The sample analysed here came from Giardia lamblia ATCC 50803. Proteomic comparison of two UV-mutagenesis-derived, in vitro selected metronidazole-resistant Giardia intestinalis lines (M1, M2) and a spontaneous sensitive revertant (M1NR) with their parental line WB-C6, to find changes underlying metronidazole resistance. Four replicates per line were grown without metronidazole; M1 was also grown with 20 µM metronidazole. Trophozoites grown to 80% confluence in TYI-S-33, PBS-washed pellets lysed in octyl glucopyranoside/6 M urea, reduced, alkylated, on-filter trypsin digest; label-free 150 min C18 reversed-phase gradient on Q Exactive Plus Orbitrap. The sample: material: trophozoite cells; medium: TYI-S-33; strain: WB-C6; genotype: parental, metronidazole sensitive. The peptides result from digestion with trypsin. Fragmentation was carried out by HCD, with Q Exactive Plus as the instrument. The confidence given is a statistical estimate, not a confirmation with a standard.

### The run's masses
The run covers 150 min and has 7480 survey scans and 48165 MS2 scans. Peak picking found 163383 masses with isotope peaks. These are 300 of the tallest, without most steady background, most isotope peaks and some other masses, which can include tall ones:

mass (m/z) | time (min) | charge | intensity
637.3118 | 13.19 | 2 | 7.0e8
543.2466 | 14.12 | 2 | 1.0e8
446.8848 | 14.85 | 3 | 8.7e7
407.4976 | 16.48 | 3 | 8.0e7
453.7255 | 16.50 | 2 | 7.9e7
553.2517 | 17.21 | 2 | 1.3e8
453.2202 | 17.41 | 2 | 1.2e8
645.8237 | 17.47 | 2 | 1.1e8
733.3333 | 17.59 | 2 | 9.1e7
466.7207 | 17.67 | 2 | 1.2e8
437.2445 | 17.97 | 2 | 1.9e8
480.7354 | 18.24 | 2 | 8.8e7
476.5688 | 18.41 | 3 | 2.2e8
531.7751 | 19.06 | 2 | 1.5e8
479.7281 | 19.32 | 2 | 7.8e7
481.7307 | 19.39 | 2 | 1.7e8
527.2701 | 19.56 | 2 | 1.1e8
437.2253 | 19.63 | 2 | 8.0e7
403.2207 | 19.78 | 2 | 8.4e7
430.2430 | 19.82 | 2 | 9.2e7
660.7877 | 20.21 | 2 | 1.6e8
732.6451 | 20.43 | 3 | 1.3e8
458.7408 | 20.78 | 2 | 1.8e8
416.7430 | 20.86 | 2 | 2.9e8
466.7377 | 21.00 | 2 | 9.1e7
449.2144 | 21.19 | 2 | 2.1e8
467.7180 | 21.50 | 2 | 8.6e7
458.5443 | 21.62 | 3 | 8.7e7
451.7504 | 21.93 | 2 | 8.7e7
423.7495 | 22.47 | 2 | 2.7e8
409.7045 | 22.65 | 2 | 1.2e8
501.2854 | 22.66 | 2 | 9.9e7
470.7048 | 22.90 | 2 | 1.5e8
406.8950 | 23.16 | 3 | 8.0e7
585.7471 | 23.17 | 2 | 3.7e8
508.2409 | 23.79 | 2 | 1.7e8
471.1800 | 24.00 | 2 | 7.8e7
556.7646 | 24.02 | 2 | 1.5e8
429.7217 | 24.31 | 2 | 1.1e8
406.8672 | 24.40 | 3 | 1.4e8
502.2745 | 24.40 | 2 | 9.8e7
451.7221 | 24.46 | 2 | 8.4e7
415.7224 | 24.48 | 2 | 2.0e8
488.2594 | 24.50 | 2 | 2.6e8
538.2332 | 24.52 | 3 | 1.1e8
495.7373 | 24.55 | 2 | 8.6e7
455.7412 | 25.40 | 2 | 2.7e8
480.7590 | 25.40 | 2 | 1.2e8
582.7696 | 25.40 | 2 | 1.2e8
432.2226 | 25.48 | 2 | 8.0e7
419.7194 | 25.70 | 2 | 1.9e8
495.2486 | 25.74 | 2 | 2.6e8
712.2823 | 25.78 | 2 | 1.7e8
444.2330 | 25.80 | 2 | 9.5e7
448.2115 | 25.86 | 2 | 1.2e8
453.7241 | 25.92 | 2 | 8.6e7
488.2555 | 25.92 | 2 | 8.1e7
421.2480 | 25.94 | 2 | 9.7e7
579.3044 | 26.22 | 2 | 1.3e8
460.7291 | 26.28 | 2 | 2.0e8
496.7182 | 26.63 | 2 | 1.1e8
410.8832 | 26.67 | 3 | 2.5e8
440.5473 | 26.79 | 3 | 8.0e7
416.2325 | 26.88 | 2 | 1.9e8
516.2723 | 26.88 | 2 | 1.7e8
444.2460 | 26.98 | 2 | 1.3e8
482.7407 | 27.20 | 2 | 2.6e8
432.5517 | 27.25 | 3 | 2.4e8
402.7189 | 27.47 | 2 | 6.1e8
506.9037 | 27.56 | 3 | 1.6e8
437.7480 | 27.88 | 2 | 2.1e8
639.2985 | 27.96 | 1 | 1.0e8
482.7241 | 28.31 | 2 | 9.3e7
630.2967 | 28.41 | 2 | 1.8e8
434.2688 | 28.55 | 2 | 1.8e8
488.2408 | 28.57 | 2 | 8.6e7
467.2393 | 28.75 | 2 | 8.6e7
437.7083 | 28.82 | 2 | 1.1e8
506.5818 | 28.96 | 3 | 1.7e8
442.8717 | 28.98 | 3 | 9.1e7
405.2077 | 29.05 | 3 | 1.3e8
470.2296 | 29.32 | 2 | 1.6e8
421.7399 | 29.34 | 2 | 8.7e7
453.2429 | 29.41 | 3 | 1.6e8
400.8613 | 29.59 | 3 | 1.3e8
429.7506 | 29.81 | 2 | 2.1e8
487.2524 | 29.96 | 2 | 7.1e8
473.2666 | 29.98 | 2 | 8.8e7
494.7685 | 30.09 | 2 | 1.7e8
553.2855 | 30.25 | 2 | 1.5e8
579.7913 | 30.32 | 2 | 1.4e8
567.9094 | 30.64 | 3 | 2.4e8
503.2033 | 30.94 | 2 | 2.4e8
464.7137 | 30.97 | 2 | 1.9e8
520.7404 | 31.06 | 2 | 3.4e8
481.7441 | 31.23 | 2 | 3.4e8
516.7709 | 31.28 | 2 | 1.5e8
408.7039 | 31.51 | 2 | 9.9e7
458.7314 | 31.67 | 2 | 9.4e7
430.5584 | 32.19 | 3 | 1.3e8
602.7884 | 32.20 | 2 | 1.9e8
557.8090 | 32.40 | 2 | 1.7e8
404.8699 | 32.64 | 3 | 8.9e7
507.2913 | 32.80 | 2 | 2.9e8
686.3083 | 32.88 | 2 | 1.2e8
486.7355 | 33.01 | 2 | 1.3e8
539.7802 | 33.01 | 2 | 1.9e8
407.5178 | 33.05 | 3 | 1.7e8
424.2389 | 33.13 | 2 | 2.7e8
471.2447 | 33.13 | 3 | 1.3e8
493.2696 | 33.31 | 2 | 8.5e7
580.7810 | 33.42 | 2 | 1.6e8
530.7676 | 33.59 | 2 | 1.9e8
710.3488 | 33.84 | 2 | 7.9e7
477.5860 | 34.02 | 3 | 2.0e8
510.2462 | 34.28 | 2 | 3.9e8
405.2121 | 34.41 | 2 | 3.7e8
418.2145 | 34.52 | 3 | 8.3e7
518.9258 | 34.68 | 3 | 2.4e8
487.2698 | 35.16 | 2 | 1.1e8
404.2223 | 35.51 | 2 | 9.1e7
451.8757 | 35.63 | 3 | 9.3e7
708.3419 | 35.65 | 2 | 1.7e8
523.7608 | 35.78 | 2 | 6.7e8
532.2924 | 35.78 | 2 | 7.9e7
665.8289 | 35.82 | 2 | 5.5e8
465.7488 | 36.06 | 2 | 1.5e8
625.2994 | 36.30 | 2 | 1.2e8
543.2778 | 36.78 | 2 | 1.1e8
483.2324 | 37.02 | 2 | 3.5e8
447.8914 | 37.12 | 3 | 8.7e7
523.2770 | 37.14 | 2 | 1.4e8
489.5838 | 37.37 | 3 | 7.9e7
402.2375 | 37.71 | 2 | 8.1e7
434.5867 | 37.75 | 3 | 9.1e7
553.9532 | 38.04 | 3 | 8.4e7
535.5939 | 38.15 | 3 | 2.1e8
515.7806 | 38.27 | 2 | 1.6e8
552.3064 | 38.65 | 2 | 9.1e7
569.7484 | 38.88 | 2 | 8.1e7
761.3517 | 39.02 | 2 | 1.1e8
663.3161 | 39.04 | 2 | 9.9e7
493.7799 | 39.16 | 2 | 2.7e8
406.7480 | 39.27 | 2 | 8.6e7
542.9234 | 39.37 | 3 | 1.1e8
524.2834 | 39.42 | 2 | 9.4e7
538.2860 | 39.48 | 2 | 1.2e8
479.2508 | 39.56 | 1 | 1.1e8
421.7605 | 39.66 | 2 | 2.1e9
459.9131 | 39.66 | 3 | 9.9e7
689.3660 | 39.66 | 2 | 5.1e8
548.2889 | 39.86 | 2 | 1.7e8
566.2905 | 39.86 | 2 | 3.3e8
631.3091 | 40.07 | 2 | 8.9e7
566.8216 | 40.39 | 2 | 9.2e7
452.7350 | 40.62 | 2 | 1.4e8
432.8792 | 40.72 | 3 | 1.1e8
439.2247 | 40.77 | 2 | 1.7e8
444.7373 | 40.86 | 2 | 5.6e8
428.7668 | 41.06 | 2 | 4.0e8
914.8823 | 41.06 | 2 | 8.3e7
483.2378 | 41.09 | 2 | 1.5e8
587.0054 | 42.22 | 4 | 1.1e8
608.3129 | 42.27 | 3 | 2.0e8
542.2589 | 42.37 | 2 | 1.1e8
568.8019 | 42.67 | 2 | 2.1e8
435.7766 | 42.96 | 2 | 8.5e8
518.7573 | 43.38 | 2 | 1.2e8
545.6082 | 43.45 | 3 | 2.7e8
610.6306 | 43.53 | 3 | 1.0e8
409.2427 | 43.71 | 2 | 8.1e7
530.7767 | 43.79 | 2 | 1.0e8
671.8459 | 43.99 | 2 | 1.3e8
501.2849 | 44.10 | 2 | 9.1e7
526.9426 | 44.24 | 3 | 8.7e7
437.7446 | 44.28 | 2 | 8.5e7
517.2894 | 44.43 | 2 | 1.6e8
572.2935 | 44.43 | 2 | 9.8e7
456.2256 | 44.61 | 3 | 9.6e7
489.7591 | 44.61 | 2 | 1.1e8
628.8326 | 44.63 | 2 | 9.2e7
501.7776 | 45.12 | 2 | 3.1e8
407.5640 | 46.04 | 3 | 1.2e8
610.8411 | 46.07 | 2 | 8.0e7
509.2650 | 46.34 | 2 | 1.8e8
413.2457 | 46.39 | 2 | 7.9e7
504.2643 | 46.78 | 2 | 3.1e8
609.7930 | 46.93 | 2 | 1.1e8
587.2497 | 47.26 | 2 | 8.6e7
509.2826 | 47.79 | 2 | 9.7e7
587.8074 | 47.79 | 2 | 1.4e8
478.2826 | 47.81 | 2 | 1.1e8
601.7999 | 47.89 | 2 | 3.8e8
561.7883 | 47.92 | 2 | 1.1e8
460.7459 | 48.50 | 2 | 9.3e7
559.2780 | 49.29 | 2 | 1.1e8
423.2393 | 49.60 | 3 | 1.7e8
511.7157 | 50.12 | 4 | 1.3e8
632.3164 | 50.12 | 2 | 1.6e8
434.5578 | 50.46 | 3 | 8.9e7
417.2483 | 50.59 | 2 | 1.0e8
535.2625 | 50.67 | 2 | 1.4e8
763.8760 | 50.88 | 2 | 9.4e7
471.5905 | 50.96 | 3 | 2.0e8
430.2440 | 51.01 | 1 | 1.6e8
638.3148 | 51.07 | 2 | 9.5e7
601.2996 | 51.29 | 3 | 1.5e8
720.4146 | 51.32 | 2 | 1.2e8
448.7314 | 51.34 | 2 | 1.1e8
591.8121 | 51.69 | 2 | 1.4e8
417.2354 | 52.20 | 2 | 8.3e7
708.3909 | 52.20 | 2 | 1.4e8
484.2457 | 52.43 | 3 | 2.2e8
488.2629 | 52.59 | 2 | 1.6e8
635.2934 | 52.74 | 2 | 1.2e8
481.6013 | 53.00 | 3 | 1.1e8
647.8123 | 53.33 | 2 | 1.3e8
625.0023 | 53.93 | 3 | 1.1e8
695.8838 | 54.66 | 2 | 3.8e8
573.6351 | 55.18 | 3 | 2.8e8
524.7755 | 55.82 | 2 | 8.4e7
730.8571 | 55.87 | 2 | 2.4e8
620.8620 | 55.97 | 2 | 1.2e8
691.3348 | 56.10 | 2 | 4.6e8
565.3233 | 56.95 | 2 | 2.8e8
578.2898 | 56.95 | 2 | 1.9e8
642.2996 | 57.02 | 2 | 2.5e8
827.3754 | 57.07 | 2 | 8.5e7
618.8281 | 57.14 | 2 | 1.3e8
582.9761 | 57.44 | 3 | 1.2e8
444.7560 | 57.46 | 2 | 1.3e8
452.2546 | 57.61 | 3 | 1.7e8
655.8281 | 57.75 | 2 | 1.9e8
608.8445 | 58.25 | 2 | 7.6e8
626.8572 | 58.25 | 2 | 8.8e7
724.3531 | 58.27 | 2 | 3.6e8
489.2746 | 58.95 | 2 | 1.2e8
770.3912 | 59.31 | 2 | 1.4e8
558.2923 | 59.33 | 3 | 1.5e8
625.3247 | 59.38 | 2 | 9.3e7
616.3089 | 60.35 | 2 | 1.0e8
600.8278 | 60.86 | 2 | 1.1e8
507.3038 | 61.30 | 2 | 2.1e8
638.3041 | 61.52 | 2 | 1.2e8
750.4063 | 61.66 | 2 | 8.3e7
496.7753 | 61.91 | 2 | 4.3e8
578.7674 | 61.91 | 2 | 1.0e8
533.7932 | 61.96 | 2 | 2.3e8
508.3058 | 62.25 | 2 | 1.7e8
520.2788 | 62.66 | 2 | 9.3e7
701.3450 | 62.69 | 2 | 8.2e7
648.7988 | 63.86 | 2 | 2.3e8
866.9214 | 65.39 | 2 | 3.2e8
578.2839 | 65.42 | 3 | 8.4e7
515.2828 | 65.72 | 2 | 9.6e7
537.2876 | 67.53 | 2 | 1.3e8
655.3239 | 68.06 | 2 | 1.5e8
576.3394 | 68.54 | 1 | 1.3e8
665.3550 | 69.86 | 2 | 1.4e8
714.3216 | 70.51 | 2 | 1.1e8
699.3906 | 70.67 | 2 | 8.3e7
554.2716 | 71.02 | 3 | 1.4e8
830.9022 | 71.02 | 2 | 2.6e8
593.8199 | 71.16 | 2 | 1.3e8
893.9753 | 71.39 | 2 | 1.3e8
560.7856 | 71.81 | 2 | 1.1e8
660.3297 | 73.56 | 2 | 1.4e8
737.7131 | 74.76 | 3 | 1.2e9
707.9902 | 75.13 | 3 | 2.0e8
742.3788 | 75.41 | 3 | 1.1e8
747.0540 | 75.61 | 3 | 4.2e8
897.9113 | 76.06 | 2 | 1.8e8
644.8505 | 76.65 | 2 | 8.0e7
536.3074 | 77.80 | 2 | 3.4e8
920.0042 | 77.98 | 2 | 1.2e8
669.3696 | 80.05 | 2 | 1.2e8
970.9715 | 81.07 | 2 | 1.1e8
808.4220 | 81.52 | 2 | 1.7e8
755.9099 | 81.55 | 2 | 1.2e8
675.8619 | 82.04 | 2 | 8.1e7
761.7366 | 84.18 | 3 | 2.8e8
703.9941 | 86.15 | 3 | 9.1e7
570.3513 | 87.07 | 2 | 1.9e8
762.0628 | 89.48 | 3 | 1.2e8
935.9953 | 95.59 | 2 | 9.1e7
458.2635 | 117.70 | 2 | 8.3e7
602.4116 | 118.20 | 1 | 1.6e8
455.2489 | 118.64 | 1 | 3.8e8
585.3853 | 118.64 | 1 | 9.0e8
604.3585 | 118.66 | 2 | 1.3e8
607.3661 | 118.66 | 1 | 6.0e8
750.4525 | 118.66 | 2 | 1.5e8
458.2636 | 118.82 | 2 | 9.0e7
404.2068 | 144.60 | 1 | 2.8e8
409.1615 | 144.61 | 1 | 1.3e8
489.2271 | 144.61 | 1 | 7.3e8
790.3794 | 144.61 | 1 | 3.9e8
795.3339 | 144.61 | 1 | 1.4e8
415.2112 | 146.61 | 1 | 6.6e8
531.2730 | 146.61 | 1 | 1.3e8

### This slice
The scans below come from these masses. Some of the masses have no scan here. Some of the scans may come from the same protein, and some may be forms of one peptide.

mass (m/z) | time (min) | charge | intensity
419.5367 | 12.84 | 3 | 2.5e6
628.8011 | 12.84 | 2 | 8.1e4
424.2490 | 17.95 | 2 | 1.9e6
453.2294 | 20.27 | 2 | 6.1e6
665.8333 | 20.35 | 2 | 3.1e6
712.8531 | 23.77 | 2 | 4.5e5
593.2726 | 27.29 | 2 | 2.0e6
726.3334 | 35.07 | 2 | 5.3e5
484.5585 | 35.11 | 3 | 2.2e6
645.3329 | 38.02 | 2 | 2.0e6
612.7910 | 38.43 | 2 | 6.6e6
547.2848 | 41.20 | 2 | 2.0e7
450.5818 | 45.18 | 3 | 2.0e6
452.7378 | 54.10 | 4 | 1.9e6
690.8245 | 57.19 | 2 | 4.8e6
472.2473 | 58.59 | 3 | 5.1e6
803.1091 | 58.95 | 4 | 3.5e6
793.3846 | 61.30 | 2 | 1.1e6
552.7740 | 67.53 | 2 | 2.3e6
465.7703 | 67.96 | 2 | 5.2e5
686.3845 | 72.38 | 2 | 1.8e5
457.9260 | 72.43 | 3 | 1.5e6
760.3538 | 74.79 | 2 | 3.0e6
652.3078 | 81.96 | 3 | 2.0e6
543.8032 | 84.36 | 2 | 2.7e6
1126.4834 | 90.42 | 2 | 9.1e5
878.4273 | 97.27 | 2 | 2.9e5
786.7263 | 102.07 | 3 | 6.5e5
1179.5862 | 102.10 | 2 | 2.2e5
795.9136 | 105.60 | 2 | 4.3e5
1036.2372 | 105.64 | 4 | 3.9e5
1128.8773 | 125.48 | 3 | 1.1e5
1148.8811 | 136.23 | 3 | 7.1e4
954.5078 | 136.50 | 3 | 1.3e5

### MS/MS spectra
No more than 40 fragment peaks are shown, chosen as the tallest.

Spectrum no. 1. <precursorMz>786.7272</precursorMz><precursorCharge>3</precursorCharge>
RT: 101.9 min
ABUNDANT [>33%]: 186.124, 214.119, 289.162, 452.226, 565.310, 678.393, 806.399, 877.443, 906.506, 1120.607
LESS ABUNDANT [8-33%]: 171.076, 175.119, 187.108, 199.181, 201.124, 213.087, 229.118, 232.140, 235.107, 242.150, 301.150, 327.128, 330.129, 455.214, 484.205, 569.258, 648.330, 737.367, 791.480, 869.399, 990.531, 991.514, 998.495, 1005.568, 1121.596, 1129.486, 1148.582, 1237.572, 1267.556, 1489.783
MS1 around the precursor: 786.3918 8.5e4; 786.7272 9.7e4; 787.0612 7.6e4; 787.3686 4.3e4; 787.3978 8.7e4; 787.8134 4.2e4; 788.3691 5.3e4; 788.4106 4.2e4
Assignments: y1 at 175.119; a2 at 186.124; int VS at 187.108; int LD-CO at 201.124; int PD at 213.087; b2 at 214.119; int LD at 229.118; y2 at 232.140; y3 at 289.162; b3 at 301.150; int DNP at 327.128; int DVD at 330.129; y4 at 452.226; int PELD at 455.214; int PDGVD at 484.205; y5 at 565.310; int PELDN at 569.258; y6 at 678.393; y7 at 791.480; b8 at 869.399; y8 at 906.506; y9 at 1005.568; y10 at 1120.607; b12 at 1237.572
Ranked matches:
1. NVSPELDNPDGVDVDLILYGGR isolated at M+1 (99%)
Protein: phosphoenolpyruvate carboxykinase (GTP) (GL50803_0010623, A8B1Z3)

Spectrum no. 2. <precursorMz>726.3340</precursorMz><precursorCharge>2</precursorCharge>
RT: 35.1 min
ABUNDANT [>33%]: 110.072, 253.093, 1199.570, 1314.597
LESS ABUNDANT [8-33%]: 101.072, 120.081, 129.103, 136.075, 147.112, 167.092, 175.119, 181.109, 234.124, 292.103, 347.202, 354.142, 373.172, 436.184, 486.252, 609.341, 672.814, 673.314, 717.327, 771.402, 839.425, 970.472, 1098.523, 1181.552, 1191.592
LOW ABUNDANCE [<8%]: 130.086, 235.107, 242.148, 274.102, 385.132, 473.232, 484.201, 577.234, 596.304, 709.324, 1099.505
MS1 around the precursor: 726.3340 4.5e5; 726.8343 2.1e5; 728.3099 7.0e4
Assignments: imm(Q) at 101.072; imm(H) at 110.072; imm(Y) at 136.075; y1 at 175.119; b2 at 253.093; y3 at 347.202; b3 at 354.142; y5 at 609.341; precursor-H2O^2+ at 717.327; y7 at 839.425; y8 at 970.472; y9 at 1098.523; y10-H2O at 1181.552; y10 at 1199.570; y11 at 1314.597
Ranked matches:
1. HDTQMTEYVATR (99%)
Protein: Mitogen-activated protein kinase (GL50803_0017563, E2RTU0)

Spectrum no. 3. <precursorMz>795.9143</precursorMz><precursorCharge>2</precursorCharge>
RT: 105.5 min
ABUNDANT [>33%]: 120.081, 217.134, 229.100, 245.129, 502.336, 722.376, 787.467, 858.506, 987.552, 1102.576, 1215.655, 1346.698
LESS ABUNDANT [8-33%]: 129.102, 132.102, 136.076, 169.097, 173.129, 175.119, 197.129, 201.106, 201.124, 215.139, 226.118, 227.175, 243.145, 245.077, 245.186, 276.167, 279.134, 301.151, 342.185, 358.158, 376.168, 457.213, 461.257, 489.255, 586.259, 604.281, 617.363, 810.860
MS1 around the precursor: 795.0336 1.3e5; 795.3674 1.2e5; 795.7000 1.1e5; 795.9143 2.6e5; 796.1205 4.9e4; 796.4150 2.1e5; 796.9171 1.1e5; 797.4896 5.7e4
Assignments: imm(F) at 120.081; y1 at 175.119; int LT-H2O at 197.129; int PM-CO at 201.106; int LT at 215.139; a2 at 217.134; int LL at 227.175; int PM at 229.100; int DE at 245.077; b2 at 245.129; y2 at 276.167; int PML at 342.185; b3-H2O at 358.158; b3 at 376.168; int PMLD at 457.213; a4 at 461.257; b4 at 489.255; y4 at 502.336; int PMLDE at 586.259; b5 at 604.281; y5 at 617.363; y13^2+ at 722.376; y7 at 787.467; y8 at 858.506; y9 at 987.552; y10 at 1102.576; y11 at 1215.655; y12 at 1346.698
Ranked matches:
1. FPMLDEAGIDLLTR (99%)
Protein: Mitogen-activated protein kinase (GL50803_0017563, E2RTU0)

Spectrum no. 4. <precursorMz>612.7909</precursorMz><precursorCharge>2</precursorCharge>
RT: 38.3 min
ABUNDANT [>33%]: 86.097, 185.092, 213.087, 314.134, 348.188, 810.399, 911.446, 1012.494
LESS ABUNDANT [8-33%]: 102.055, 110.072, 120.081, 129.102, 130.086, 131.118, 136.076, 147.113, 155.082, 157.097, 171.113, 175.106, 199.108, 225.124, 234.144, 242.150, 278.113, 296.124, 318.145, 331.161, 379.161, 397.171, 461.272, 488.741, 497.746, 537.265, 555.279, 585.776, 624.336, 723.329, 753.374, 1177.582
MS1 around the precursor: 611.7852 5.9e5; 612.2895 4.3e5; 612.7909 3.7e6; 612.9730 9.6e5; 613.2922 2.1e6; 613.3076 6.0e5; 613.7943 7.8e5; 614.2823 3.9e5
Assignments: imm(L/I) at 86.097; imm(E) at 102.055; y1-H2O at 129.102; y1-NH3 at 130.086; imm(Y) at 136.076; y1 at 147.113; int PT-CO at 171.113; a2 at 185.092; int PT at 199.108; b2 at 213.087; y2 at 234.144; b3-H2O at 296.124; b3 at 314.134; y3-NH3 at 331.161; y3 at 348.188; b4-H2O at 397.171; y4 at 461.272; y9-H2O^2+ at 497.746; y10^2+ at 555.279; y5 at 624.336; y6 at 753.374; y7 at 810.399; y8 at 911.446; y9 at 1012.494
Ranked matches:
1. DPTTGEYLNSK (99%)
Protein: phosphoenolpyruvate carboxykinase (GTP) (GL50803_0010623, A8B1Z3)

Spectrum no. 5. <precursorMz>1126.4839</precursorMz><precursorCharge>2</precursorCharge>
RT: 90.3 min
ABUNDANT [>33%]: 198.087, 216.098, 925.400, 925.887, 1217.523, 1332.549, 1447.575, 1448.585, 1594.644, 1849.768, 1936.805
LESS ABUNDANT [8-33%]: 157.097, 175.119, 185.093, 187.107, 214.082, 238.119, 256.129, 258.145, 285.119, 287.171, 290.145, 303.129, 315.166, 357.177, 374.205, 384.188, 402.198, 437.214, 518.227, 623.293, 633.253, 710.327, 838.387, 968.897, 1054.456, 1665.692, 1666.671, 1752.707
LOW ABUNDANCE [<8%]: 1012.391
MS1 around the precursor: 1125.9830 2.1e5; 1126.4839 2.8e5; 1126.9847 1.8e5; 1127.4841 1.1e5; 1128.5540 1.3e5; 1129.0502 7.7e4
Assignments: int SP-CO at 157.097; y1 at 175.119; int SP at 185.093; int VS at 187.107; b3-H2O at 198.087; b3 at 216.098; int PSA-H2O at 238.119; int PSA at 256.129; int SAV at 258.145; int SQS-H2O at 285.119; a4 at 287.171; y2 at 290.145; int SQS at 303.129; b4 at 315.166; a5 at 374.205; b5-H2O at 384.188; b5 at 402.198; y3 at 437.214; int PSAFD at 518.227; y4 at 623.293; int PSAFDD at 633.253; y5 at 710.327; y6 at 838.387; y16^2+ at 968.897; y8 at 1054.456; y9 at 1217.523; y10 at 1332.549; y11 at 1447.575; y11 isotope at 1448.585; y12 at 1594.644; y13 at 1665.692; y14 at 1752.707; y15 at 1849.768; y16 at 1936.805
Ranked matches:
1. GSAVSPSAFDDYESQSWFDR isolated at M+1 (99%)
Protein: phosphoenolpyruvate carboxykinase (GTP) (GL50803_0010623, A8B1Z3)

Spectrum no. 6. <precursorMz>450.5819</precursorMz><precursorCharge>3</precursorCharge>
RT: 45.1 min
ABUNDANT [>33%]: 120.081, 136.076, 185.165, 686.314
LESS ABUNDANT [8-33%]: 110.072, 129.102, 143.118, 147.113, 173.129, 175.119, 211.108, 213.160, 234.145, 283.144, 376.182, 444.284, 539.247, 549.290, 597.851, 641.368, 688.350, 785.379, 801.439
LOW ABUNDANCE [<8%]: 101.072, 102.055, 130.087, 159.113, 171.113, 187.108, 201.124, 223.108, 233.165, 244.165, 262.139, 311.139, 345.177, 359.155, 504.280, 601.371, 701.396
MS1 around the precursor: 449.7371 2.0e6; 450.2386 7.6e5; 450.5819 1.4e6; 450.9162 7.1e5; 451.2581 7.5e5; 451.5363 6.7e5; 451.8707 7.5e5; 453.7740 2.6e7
Assignments: imm(E) at 102.055; imm(F) at 120.081; y1-H2O at 129.102; y1-NH3 at 130.087; y1 at 147.113; a2 at 233.165; y2 at 234.145; y3-H2O at 345.177; b4 at 504.280; y5 at 549.290
Ranked matches:
1. FLKDPSLSVESK (90%)
Protein: Coatomer delta subunit (GL50803_006170, A8BRP1)
Another precursor seems to contribute: LVFYNDK (2+, m/z 449.74): b2 at 213.160; y2 at 262.139; y3 at 376.182; y4 at 539.247; y5 at 686.314; y6 at 785.379

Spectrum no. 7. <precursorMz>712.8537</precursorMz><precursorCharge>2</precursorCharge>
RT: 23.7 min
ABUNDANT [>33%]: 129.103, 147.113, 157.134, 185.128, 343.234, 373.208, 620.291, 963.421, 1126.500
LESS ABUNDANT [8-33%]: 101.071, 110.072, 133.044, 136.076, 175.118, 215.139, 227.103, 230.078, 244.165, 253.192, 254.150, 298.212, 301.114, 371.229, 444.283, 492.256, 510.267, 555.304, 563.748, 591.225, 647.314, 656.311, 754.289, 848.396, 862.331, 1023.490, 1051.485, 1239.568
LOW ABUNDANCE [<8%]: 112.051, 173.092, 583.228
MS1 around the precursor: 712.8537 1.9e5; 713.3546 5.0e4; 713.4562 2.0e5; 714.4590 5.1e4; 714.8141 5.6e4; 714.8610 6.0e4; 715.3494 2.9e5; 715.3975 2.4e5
Assignments: imm(H) at 110.072; y1-H2O at 129.103; imm(Y) at 136.076; y1 at 147.113; a2 at 157.134; b2 at 185.128; int PE at 227.103; b3 at 298.212; y3 at 373.208; y4-H2O at 492.256; y4 at 510.267; y9^2+ at 563.748; y10^2+ at 620.291; y7 at 848.396; y8 at 963.421; b9 at 1051.485; y9 at 1126.500; y10 at 1239.568
Ranked matches:
1. LAIYDSNHHPEK isolated at M+1 (99%)
Protein: phosphoenolpyruvate carboxykinase (GTP) (GL50803_0010623, A8B1Z3)

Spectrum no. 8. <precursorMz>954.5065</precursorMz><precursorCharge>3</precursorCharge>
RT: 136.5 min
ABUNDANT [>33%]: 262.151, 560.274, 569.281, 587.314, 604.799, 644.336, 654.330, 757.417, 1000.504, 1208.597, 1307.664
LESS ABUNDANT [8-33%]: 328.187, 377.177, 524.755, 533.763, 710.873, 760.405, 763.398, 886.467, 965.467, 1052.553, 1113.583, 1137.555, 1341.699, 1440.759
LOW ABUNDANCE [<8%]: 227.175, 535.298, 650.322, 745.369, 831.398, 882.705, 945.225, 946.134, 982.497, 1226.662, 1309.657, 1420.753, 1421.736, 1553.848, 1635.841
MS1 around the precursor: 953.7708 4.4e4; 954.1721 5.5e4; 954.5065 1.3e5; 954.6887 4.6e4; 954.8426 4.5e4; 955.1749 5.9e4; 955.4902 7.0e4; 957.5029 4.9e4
Assignments: int LL at 227.175; y2 at 262.151; int LVD at 328.187; y3 at 377.177; b10-H2O^2+ at 524.755; b10^2+ at 533.763; b5 at 535.298; b11-H2O^2+ at 560.274; b11^2+ at 569.281; y5 at 587.314; b12^2+ at 604.799; y6 at 644.336; b6 at 650.322; b13^2+ at 654.330; b14^2+ at 710.873; y7 at 757.417; b15^2+ at 760.405; b7 at 763.398; y8 at 886.467; b9 at 965.467; y9-H2O at 982.497; y9 at 1000.504; b20^2+ at 1052.553; y10 at 1113.583; b11 at 1137.555; b12 at 1208.597; y11 at 1226.662; b13 at 1307.664; y12 at 1341.699; b14 at 1420.753; y13 at 1440.759; y14 at 1553.848
Ranked matches:
1. HVNIADISDTAAVLVDLLNELGPLDSR isolated at M+1 (99%)
Protein: Coatomer delta subunit (GL50803_006170, A8BRP1)

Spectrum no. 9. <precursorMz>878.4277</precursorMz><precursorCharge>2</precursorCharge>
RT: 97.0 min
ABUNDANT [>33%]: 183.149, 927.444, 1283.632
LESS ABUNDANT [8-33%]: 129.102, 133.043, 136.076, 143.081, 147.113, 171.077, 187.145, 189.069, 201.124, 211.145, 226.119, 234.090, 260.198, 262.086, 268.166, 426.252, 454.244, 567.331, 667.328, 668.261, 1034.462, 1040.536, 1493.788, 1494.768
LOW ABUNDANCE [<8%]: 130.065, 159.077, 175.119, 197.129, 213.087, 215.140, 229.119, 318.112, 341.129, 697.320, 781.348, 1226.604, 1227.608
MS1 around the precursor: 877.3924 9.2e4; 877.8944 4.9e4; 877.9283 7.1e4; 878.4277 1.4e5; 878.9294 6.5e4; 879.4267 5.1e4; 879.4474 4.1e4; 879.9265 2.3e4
Assignments: y1-H2O at 129.102; a1 at 133.043; imm(Y) at 136.076; y1 at 147.113; int PI-CO at 183.149; int DL-CO at 201.124; int PI at 211.145; int DL at 229.119; a2 at 234.090; y2 at 260.198; b2 at 262.086; int PIG at 268.166; b3-H2O at 341.129; int PIGW at 454.244; int PIGWI at 567.331; y5 at 667.328; int PYYED at 668.261; b6-H2O at 697.320; y7 at 927.444; y8 at 1040.536; y9 at 1226.604; y9 isotope at 1227.608; y10 at 1283.632; y12 at 1493.788
Ranked matches:
1. C[Carbamidomethyl]TPIGWIPYYEDLK isolated at M+1 (99%)
Protein: phosphoenolpyruvate carboxykinase (GTP) (GL50803_0010623, A8B1Z3)

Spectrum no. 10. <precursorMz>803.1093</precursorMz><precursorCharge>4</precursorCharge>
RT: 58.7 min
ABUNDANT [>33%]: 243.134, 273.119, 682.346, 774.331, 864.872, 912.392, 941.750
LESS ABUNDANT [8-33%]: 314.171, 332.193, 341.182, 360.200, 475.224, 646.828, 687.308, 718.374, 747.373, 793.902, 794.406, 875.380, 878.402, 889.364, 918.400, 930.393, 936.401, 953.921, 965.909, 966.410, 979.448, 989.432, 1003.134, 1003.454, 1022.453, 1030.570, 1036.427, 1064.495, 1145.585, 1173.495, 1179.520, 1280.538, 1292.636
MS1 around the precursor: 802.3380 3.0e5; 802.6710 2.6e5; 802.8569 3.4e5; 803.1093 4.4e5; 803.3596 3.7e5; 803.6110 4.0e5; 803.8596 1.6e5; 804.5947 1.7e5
Assignments: b3 at 273.119; y3 at 360.200; y4 at 475.224; y6 at 687.308; y7 at 774.331; y15^2+ at 864.872; y23^3+ at 875.380; y8 at 889.364; y16^2+ at 930.393; y25^3+ at 941.750; y17^2+ at 965.909; y17^2+ isotope at 966.410; y26^3+ at 979.448; y18^2+ at 1022.453; y9 at 1036.427; y10 at 1173.495
Ranked matches:
1. SNALAQGEEHQLAMPGHTYHFDSPDDQGR isolated at M+1 (99%)
Protein: phosphoenolpyruvate carboxykinase (GTP) (GL50803_0010623, A8B1Z3)

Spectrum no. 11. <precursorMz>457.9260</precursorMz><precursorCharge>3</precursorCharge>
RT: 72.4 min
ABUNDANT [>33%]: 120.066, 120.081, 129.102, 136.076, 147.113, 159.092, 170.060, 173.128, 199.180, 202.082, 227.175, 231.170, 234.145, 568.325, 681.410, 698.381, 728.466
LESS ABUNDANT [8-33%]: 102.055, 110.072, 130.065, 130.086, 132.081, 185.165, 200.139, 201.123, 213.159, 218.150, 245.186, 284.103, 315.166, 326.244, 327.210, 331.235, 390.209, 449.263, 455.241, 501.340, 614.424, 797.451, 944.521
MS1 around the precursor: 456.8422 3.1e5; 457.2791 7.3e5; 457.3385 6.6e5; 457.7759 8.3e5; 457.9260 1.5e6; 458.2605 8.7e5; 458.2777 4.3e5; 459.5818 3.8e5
Assignments: imm(H) at 110.072; imm(F) at 120.081; y1-H2O at 129.102; y1-NH3 at 130.086; y1 at 147.113; a2 at 173.128; b2 at 201.123; y2 at 234.145; b3 at 315.166; y6 at 698.381; y7 at 797.451; y8 at 944.521
Ranked matches:
1. ISNLFVHLVDSK (99%)
Protein: Mitogen-activated protein kinase (GL50803_0017563, E2RTU0)

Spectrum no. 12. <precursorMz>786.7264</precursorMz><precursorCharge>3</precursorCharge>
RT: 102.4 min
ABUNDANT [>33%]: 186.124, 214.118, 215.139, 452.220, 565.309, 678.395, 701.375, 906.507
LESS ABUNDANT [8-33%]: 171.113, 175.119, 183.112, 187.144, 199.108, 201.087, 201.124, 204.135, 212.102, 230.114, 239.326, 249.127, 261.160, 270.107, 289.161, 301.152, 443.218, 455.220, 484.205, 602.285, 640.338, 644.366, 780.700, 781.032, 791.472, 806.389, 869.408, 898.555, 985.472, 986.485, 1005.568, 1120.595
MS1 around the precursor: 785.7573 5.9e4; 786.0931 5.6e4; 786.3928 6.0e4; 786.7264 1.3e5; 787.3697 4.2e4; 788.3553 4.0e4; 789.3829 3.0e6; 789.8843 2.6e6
Assignments: y1 at 175.119; a2 at 186.124; int NP at 212.102; b2 at 214.118; int PDG at 270.107; y3 at 289.161; b3 at 301.152; y4 at 452.220; int PDGVD at 484.205; y5 at 565.309; b6 at 640.338; y6 at 678.395; y7 at 791.472; b8 at 869.408; y8 at 906.507; y9 at 1005.568; y10 at 1120.595
Ranked matches:
1. NVSPELDNPDGVDVDLILYGGR isolated at M+1 (99%)
Protein: phosphoenolpyruvate carboxykinase (GTP) (GL50803_0010623, A8B1Z3)

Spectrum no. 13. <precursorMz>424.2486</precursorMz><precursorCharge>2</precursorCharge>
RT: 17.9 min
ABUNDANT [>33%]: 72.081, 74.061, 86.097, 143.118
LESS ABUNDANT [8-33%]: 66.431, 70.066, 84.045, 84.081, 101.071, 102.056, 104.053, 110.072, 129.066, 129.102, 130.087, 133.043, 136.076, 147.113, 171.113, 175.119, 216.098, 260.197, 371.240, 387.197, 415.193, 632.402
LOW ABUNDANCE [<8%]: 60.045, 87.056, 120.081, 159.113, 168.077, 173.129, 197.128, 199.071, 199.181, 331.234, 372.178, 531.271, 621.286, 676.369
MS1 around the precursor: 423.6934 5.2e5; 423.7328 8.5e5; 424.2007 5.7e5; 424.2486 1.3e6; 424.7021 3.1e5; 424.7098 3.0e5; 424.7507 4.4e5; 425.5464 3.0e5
Assignments: imm(V) at 72.081; a1 at 74.061; imm(K-NH3) at 84.081; imm(L/I) at 86.097; imm(N) at 87.056; y1-H2O at 129.102; y1-NH3 at 130.087; y1 at 147.113; b2-NH3 at 199.071; b2 at 216.098; y2 at 260.197; y3 at 331.234; y6 at 632.402
Ranked matches:
1. TNTTVAIK (99%)
Protein: Mitogen-activated protein kinase (GL50803_0017563, E2RTU0)

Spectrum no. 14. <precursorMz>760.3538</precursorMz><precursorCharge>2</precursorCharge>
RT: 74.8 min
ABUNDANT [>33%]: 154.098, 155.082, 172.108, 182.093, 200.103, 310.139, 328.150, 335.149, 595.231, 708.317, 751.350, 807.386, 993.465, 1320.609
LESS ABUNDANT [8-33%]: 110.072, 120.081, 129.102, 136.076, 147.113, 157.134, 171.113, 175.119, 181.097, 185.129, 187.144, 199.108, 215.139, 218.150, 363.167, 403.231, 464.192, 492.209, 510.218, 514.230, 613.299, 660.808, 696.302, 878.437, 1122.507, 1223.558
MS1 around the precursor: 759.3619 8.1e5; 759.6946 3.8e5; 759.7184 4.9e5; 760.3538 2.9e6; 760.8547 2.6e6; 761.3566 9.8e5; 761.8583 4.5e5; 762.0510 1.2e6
Assignments: int PT-CO at 171.113; a2 at 172.108; y1 at 175.119; int PT-H2O at 181.097; b2-H2O at 182.093; int PT at 199.108; b2 at 200.103; int PTE-H2O at 310.139; int PTE at 328.150; y2 at 335.149; y3 at 464.192; b5-NH3 at 510.218; int PTEW at 514.230; y4 at 595.231; int PTEWV at 613.299; y10^2+ at 660.808; b6-NH3 at 696.302; y5 at 708.317; precursor-H2O^2+ at 751.350; y6 at 807.386; y7 at 993.465; y8 at 1122.507; y9 at 1223.558; y10 at 1320.609
Ranked matches:
1. QAPTEWVIMEC[Carbamidomethyl]R (99%)
Protein: phosphoenolpyruvate carboxykinase (GTP) (GL50803_0010623, A8B1Z3)

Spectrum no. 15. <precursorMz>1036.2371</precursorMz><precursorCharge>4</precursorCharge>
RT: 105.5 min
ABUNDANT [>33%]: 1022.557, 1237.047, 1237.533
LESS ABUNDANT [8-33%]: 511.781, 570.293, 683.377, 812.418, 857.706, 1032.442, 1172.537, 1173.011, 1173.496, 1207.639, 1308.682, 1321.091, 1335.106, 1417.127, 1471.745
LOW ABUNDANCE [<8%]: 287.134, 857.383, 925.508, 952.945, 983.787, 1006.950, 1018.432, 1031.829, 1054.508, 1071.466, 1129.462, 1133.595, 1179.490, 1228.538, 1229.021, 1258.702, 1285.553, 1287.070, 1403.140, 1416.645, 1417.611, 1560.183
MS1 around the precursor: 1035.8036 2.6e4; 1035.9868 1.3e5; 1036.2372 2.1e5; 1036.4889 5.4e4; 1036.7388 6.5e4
Assignments: int TGQ at 287.134; y8^2+ at 511.781; y4 at 570.293; y5 at 683.377; y6 at 812.418; b22^3+ at 857.383; y7 at 925.508; b17^2+ at 1006.950; y8 at 1022.557; b9 at 1054.508; b18^2+ at 1071.466; y9-NH3 at 1133.595; y10 at 1207.639; b21-NH3^2+ at 1228.538; b21^2+ at 1237.047; b22^2+ at 1285.553; y11 at 1308.682; b23^2+ at 1335.106; b24^2+ at 1416.645; y12 at 1471.745
Ranked matches:
1. ITVNEC[Carbamidomethyl]LSHPYFEGIHDESDEPVYTGQPLELFFEK isolated at M+2 (90%)
Protein: Mitogen-activated protein kinase (GL50803_0017563, E2RTU0)

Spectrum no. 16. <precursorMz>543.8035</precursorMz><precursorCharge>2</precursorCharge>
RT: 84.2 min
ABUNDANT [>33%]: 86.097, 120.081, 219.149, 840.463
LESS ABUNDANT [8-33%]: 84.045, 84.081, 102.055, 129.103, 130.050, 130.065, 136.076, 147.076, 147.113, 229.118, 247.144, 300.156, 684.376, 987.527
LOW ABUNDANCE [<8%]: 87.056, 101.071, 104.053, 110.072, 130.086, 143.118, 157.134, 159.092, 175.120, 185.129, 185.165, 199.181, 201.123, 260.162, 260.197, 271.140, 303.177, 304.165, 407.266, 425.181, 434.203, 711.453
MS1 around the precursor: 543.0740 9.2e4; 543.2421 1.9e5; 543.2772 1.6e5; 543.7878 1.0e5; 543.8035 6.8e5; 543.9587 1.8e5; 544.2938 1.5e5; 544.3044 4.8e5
Assignments: imm(K-NH3) at 84.081; imm(L/I) at 86.097; imm(N) at 87.056; imm(F) at 120.081; y1-H2O at 129.103; y1-NH3 at 130.086; imm(Y) at 136.076; y1 at 147.113; a2 at 219.149; b2 at 247.144; y2 at 260.197; int GVN at 271.140; b3 at 304.165; y3 at 407.266; int NYF at 425.181; int GVNY at 434.203; y5 at 684.376; y7 at 840.463; y8 at 987.527
Ranked matches:
1. VFGVNYFLK (99%)
Protein: phosphoenolpyruvate carboxykinase (GTP) (GL50803_0010623, A8B1Z3)

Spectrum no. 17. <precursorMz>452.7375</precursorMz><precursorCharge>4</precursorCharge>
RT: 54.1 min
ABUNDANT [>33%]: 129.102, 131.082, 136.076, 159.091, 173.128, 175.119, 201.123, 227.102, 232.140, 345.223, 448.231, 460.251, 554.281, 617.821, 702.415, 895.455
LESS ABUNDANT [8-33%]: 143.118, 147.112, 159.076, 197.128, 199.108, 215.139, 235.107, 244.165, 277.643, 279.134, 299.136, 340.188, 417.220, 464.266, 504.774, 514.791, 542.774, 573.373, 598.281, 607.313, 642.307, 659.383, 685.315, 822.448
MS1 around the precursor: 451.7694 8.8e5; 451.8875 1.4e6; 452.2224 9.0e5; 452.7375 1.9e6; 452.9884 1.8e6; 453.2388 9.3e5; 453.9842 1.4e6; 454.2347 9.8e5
Assignments: a2 at 131.082; b2 at 159.076; imm(W) at 159.091; y1 at 175.119; y5^2+ at 277.643; int PEL at 340.188; y4 at 417.220; y8^2+ at 448.231; y9^2+ at 504.774; y5 at 554.281; y11^2+ at 617.821; y6 at 685.315; y8 at 895.455
Ranked matches:
1. GTWTKPELPIMHGNAR (99%)
Protein: phosphoenolpyruvate carboxykinase (GTP) (GL50803_0010623, A8B1Z3)

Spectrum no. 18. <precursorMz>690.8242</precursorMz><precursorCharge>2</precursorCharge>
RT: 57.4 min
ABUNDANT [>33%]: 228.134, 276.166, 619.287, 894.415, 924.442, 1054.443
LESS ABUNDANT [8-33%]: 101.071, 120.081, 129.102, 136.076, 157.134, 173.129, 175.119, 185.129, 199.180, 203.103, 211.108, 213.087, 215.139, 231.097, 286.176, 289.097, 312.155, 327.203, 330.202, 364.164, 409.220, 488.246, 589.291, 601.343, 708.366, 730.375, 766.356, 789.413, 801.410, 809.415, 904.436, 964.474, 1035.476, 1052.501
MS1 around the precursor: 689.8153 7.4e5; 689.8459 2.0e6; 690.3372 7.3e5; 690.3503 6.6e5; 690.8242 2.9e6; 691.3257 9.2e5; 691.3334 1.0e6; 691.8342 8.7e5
Assignments: imm(F) at 120.081; y1-H2O at 129.102; b2-NH3 at 211.108; b2 at 228.134; int C[Carbamidomethyl]GA at 289.097; b3 at 327.203; y3 at 364.164; y6 at 619.287; y7 at 766.356; y9 at 894.415; y10 at 1054.443
Ranked matches:
1. LNVC[Carbamidomethyl]GAFPSAC[Carbamidomethyl]GK (99%)
Protein: phosphoenolpyruvate carboxykinase (GTP) (GL50803_0010623, A8B1Z3)
Another precursor seems to contribute: LATEYAELPDTR (2+, m/z 689.85): y1 at 175.119; b2 at 185.129; y2 at 276.166; b3 at 286.176; y4 at 488.246; y6 at 730.375; y7 at 801.410; y8 at 964.474

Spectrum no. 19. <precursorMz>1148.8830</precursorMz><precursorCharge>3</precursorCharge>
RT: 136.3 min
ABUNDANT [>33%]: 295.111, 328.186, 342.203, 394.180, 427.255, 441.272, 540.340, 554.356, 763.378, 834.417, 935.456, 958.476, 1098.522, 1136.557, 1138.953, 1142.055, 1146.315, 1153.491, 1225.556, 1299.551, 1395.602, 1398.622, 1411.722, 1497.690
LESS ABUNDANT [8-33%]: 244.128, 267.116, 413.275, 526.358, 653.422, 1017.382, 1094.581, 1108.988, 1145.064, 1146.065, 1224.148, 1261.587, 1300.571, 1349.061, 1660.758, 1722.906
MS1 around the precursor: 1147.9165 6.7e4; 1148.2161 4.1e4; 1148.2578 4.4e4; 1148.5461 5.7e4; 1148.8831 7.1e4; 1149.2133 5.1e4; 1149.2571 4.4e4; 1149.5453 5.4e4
Assignments: int LDV at 328.186; b3 at 342.203; a4 at 413.275; int DVLV at 427.255; b4 at 441.272; a5 at 526.358; b5 at 554.356; b6 at 653.422; y10 at 1299.551; y23^2+ at 1395.602; y11 at 1398.622; y12 at 1497.690; y13 at 1660.758
Ranked matches:
1. LLDVLVPEDPSNFDDLYVVFDFMQTDMHK isolated at M+2 (90%)
Protein: Mitogen-activated protein kinase (GL50803_0017563, E2RTU0)

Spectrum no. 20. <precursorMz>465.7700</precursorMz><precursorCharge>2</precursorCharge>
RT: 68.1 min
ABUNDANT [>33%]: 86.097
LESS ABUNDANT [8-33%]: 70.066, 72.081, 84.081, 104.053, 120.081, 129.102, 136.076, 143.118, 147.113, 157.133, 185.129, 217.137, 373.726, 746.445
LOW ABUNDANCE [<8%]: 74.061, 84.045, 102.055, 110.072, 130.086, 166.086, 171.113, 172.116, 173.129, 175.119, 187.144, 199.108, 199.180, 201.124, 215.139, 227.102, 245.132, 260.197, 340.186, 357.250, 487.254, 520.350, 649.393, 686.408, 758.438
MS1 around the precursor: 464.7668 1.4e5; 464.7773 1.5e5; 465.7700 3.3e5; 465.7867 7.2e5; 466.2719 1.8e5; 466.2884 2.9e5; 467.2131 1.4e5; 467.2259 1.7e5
Assignments: imm(P) at 70.066; imm(T) at 74.061; imm(K-NH3) at 84.081; imm(L/I) at 86.097; imm(M) at 104.053; y1-H2O at 129.102; y1-NH3 at 130.086; y1 at 147.113; int LT-CO at 187.144; int LT at 215.139; a2 at 217.137; b2 at 245.132; y2 at 260.197; y3 at 357.250; y6 at 686.408
Ranked matches:
1. MLTLDPLK (99%)
Protein: Mitogen-activated protein kinase (GL50803_0017563, E2RTU0)

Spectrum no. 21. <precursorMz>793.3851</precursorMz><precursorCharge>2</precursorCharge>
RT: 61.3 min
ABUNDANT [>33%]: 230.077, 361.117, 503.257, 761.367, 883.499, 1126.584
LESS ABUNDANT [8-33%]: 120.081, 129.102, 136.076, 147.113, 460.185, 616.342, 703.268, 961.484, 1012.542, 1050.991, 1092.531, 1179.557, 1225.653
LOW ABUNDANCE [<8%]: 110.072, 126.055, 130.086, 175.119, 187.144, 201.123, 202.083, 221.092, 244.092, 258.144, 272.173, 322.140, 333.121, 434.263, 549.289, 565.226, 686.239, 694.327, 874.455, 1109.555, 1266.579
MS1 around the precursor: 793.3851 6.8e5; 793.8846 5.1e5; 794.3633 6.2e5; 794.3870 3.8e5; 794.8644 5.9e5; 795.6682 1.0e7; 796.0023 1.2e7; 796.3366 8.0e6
Assignments: y1 at 175.119; a2 at 202.083; b2 at 230.077; int NE at 244.092; a3 at 333.121; b3 at 361.117; b4 at 460.185; y5 at 503.257; y6 at 616.342; b6-NH3 at 686.239; b6 at 703.268; y9 at 883.499; y10 at 1012.542; y11-NH3 at 1109.555; y11 at 1126.584; y12 at 1225.653
Ranked matches:
1. NDMVNEPGLLPSSGR (99%)
Protein: phosphoenolpyruvate carboxykinase (GTP) (GL50803_0010623, A8B1Z3)
Another precursor seems to contribute: YGTSSMSLPDDSLSK (2+, m/z 794.36): y1 at 147.113; b2 at 221.092; b3 at 322.140; y4 at 434.263; y5 at 549.289; y7 at 761.367; y8 at 874.455; y9 at 961.484; y10 at 1092.531; y11 at 1179.557; y12 at 1266.579

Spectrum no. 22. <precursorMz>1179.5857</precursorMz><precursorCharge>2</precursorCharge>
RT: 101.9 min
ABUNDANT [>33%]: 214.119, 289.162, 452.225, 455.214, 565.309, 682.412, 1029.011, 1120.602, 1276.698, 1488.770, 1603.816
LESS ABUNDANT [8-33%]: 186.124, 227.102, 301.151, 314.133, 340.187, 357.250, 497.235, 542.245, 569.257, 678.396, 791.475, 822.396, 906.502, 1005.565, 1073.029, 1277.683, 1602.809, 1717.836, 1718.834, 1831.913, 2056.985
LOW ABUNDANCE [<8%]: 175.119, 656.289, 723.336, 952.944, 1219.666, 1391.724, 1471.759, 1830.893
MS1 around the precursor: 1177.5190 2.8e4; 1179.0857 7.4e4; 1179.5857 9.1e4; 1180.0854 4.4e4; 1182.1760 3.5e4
Assignments: y1 at 175.119; a2 at 186.124; b2 at 214.119; int PE at 227.102; y3 at 289.162; b3 at 301.151; int SPE at 314.133; int PEL at 340.187; y4 at 452.225; int PELD at 455.214; y5 at 565.309; int PELDN at 569.257; y6 at 678.396; y7 at 791.475; y8 at 906.502; y9 at 1005.565; y19^2+ at 1029.011; y10 at 1120.602; y11 at 1219.666; y12 at 1276.698; y13 at 1391.724; y14-NH3 at 1471.759; y14 at 1488.770; y15 at 1602.809; y15 isotope at 1603.816; y16 at 1717.836; y16 isotope at 1718.834
Ranked matches:
1. NVSPELDNPDGVDVDLILYGGR isolated at M+1 (99%)
Protein: phosphoenolpyruvate carboxykinase (GTP) (GL50803_0010623, A8B1Z3)

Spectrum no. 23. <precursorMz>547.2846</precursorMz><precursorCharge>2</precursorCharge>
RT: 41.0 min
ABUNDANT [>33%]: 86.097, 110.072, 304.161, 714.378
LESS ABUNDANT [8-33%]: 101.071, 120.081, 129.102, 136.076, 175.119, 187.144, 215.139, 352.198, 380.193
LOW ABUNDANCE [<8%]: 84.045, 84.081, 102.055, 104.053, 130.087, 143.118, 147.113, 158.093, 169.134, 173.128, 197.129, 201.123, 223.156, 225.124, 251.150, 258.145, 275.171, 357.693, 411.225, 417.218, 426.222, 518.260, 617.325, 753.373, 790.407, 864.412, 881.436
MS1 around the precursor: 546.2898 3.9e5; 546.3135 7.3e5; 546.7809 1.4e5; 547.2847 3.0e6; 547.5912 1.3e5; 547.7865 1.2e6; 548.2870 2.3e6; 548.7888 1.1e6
Assignments: imm(E-H2O) at 84.045; imm(L/I) at 86.097; a1 at 102.055; imm(H) at 110.072; y1-NH3 at 158.093; int PV-CO at 169.134; y1 at 175.119; int PV at 197.129; a2 at 215.139; int LH-CO at 223.156; b2-H2O at 225.124; int LH at 251.150; y2 at 304.161; a3 at 352.198; y6^2+ at 357.693; b3 at 380.193; int PVVD at 411.225; y7-H2O^2+ at 417.218; y7^2+ at 426.222; y4 at 518.260; y5 at 617.325; y6 at 714.378; b7 at 790.407
Ranked matches:
1. [Acetyl]-SLHPVVDER (99%)
Protein: phosphoenolpyruvate carboxykinase (GTP) (GL50803_0010623, A8B1Z3)

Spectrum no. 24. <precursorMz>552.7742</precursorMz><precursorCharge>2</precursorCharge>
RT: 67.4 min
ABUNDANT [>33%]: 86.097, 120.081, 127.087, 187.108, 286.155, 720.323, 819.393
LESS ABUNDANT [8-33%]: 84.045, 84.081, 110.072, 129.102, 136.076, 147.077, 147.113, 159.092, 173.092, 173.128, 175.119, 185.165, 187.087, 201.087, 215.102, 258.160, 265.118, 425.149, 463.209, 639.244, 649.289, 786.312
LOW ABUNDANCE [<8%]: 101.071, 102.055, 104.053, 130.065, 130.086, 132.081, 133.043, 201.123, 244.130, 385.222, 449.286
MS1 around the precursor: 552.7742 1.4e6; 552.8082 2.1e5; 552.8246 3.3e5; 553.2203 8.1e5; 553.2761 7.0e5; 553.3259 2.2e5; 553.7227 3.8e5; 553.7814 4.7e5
Assignments: imm(C(cam)) at 133.043; imm(W) at 159.092; y1 at 175.119; a2 at 258.160; b2 at 286.155; b3 at 385.222; y4 at 463.209; y5 at 649.289; y6 at 720.323; y7 at 819.393
Ranked matches:
1. VWVAWAC[Carbamidomethyl]GR (99%)
Protein: phosphoenolpyruvate carboxykinase (GTP) (GL50803_0010623, A8B1Z3)

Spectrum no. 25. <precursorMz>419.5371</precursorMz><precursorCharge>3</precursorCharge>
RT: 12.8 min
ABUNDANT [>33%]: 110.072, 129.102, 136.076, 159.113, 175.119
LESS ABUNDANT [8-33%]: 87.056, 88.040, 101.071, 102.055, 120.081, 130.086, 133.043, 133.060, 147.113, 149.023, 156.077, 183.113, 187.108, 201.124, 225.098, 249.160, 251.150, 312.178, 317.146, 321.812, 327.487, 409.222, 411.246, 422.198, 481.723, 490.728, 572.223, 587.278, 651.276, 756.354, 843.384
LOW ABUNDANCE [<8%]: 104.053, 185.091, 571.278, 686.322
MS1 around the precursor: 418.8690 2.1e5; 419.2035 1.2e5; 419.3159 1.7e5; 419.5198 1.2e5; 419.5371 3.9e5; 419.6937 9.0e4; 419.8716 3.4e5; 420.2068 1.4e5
Assignments: imm(N) at 87.056; imm(H) at 110.072; imm(C(cam)) at 133.043; imm(Y) at 136.076; y1 at 175.119; int HS at 225.098; a2 at 249.160; int LH at 251.150; y2 at 312.178; y8^3+ at 327.487; int LHSA at 409.222; y3 at 411.246; y7^2+ at 422.198; y8-H2O^2+ at 481.723; y8^2+ at 490.728; y4 at 571.278; b6 at 686.322; y6 at 756.354; y7 at 843.384
Ranked matches:
1. YLHSANC[Carbamidomethyl]VHR (99%)
Protein: Mitogen-activated protein kinase (GL50803_0017563, E2RTU0)

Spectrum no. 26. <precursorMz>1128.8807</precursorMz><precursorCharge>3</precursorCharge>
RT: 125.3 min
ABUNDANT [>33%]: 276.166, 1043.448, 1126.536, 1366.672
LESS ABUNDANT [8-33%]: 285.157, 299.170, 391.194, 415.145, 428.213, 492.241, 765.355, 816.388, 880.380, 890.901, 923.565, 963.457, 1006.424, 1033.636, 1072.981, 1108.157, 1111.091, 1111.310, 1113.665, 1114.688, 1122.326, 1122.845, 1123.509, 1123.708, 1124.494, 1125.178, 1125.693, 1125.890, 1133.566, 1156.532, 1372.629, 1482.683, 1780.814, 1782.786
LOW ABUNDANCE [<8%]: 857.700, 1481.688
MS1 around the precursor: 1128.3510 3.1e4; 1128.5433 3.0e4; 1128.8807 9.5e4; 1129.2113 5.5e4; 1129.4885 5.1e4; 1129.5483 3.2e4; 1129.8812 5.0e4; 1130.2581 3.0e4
Assignments: b3 at 285.157; y3 at 391.194; int PSDD at 415.145; y4 at 492.241; y6 at 765.355; b8 at 816.388; y7 at 880.380; y15^2+ at 890.901; b9 at 963.457; y8 at 1043.448; precursor-NH3^3+ at 1122.845; b11 at 1133.566; y9 at 1156.532; y11 at 1366.672; y12 at 1481.688; y12 isotope at 1482.683; y15 at 1780.814
Ranked matches:
1. AVNIETGMFGIISGVNPSDDPLIYDC[Carbamidomethyl]LTSER isolated at M+1 (90%)
Protein: phosphoenolpyruvate carboxykinase (GTP) (GL50803_0010623, A8B1Z3)

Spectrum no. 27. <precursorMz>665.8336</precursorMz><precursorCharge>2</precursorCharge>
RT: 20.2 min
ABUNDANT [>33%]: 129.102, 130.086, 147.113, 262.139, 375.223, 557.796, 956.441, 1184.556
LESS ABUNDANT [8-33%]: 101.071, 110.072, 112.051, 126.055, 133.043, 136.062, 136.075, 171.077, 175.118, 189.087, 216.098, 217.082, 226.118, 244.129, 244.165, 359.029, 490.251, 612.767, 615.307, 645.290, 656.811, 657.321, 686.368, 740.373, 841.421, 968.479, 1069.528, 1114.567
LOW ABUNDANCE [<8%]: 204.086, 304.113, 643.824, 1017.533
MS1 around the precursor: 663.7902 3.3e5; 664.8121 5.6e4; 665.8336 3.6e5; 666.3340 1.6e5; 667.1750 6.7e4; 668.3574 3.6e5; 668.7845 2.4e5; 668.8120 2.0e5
Assignments: y1-H2O at 129.102; y1-NH3 at 130.086; y1 at 147.113; a2 at 189.087; b2 at 217.082; y2-H2O at 244.129; y2 at 262.139; b3 at 304.113; y3 at 375.223; y4 at 490.251; y10^2+ at 557.796; y11^2+ at 615.307; b6 at 645.290; precursor-NH3^2+ at 657.321; y6 at 686.368; b8 at 841.421; b9 at 956.441; b10 at 1069.528; b11 at 1184.556
Ranked matches:
1. TDSANRPVDIDK (99%)
Protein: phosphoenolpyruvate carboxykinase (GTP) (GL50803_0010623, A8B1Z3)

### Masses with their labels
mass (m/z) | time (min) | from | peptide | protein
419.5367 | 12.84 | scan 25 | YLHSANC[Carbamidomethyl]VHR | Mitogen-activated protein kinase (E2RTU0)
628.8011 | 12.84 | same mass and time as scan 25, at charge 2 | YLHSANC[Carbamidomethyl]VHR | Mitogen-activated protein kinase (E2RTU0)
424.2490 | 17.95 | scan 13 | TNTTVAIK | Mitogen-activated protein kinase (E2RTU0)
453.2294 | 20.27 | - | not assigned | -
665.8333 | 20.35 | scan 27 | TDSANRPVDIDK | phosphoenolpyruvate carboxykinase (GTP) (A8B1Z3)
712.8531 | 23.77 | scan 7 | LAIYDSNHHPEK isolated at M+1 | phosphoenolpyruvate carboxykinase (GTP) (A8B1Z3)
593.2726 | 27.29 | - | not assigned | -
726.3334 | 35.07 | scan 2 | HDTQMTEYVATR | Mitogen-activated protein kinase (E2RTU0)
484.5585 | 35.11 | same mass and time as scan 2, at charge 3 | HDTQMTEYVATR | Mitogen-activated protein kinase (E2RTU0)
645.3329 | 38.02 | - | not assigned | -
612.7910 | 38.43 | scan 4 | DPTTGEYLNSK | phosphoenolpyruvate carboxykinase (GTP) (A8B1Z3)
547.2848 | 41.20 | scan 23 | [Acetyl]-SLHPVVDER | phosphoenolpyruvate carboxykinase (GTP) (A8B1Z3)
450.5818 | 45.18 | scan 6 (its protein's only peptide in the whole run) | FLKDPSLSVESK | Coatomer delta subunit (A8BRP1) (rests on one peptide)
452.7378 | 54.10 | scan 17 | GTWTKPELPIMHGNAR | phosphoenolpyruvate carboxykinase (GTP) (A8B1Z3)
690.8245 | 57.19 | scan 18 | LNVC[Carbamidomethyl]GAFPSAC[Carbamidomethyl]GK | phosphoenolpyruvate carboxykinase (GTP) (A8B1Z3)
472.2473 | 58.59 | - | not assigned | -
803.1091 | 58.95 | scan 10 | SNALAQGEEHQLAMPGHTYHFDSPDDQGR isolated at M+1 | phosphoenolpyruvate carboxykinase (GTP) (A8B1Z3)
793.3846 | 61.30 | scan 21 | NDMVNEPGLLPSSGR | phosphoenolpyruvate carboxykinase (GTP) (A8B1Z3)
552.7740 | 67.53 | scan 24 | VWVAWAC[Carbamidomethyl]GR | phosphoenolpyruvate carboxykinase (GTP) (A8B1Z3)
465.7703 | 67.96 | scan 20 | MLTLDPLK | Mitogen-activated protein kinase (E2RTU0)
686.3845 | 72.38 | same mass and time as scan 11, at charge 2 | ISNLFVHLVDSK | Mitogen-activated protein kinase (E2RTU0)
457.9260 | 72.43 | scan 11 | ISNLFVHLVDSK | Mitogen-activated protein kinase (E2RTU0)
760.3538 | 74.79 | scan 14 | QAPTEWVIMEC[Carbamidomethyl]R | phosphoenolpyruvate carboxykinase (GTP) (A8B1Z3)
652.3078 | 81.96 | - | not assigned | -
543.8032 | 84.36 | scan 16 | VFGVNYFLK | phosphoenolpyruvate carboxykinase (GTP) (A8B1Z3)
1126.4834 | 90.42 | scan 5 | GSAVSPSAFDDYESQSWFDR isolated at M+1 | phosphoenolpyruvate carboxykinase (GTP) (A8B1Z3)
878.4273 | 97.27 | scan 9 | C[Carbamidomethyl]TPIGWIPYYEDLK isolated at M+1 | phosphoenolpyruvate carboxykinase (GTP) (A8B1Z3)
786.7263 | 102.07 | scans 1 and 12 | NVSPELDNPDGVDVDLILYGGR isolated at M+1 | phosphoenolpyruvate carboxykinase (GTP) (A8B1Z3)
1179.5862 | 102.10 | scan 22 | NVSPELDNPDGVDVDLILYGGR isolated at M+1 | phosphoenolpyruvate carboxykinase (GTP) (A8B1Z3)
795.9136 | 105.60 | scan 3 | FPMLDEAGIDLLTR | Mitogen-activated protein kinase (E2RTU0)
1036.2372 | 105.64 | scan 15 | ITVNEC[Carbamidomethyl]LSHPYFEGIHDESDEPVYTGQPLELFFEK isolated at M+2 | Mitogen-activated protein kinase (E2RTU0)
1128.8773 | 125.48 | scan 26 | AVNIETGMFGIISGVNPSDDPLIYDC[Carbamidomethyl]LTSER isolated at M+1 | phosphoenolpyruvate carboxykinase (GTP) (A8B1Z3)
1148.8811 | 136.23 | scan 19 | LLDVLVPEDPSNFDDLYVVFDFMQTDMHK isolated at M+2 | Mitogen-activated protein kinase (E2RTU0)
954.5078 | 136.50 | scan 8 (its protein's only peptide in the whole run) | HVNIADISDTAAVLVDLLNELGPLDSR isolated at M+1 | Coatomer delta subunit (A8BRP1) (rests on one peptide)

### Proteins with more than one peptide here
- Scans 1, 4, 5, 7, 9, 10, 12, 14, 16, 17, 18, 21, 22, 23, 24, 26 and 27: 15 peptides of phosphoenolpyruvate carboxykinase (GTP) (GL50803_0010623, A8B1Z3). These scans cover residues 2-10, 54-82, 192-203, 236-247, 269-281, 314-344, 371-385, 389-404, 414-435, 510-529, 534-542, 551-564, 606-617 and 630-649 of its 654 residues.
- Scans 2, 3, 11, 13, 15, 19, 20 and 25: 8 peptides of Mitogen-activated protein kinase (GL50803_0017563, E2RTU0). These scans cover residues 41-48, 50-61, 81-109, 135-144, 186-197, 285-306 and 308-342 of its 385 residues.
- Scans 6 and 8: 2 peptides of Coatomer delta subunit (GL50803_006170, A8BRP1). These scans cover residues 39-50 and 80-106 of its 302 residues.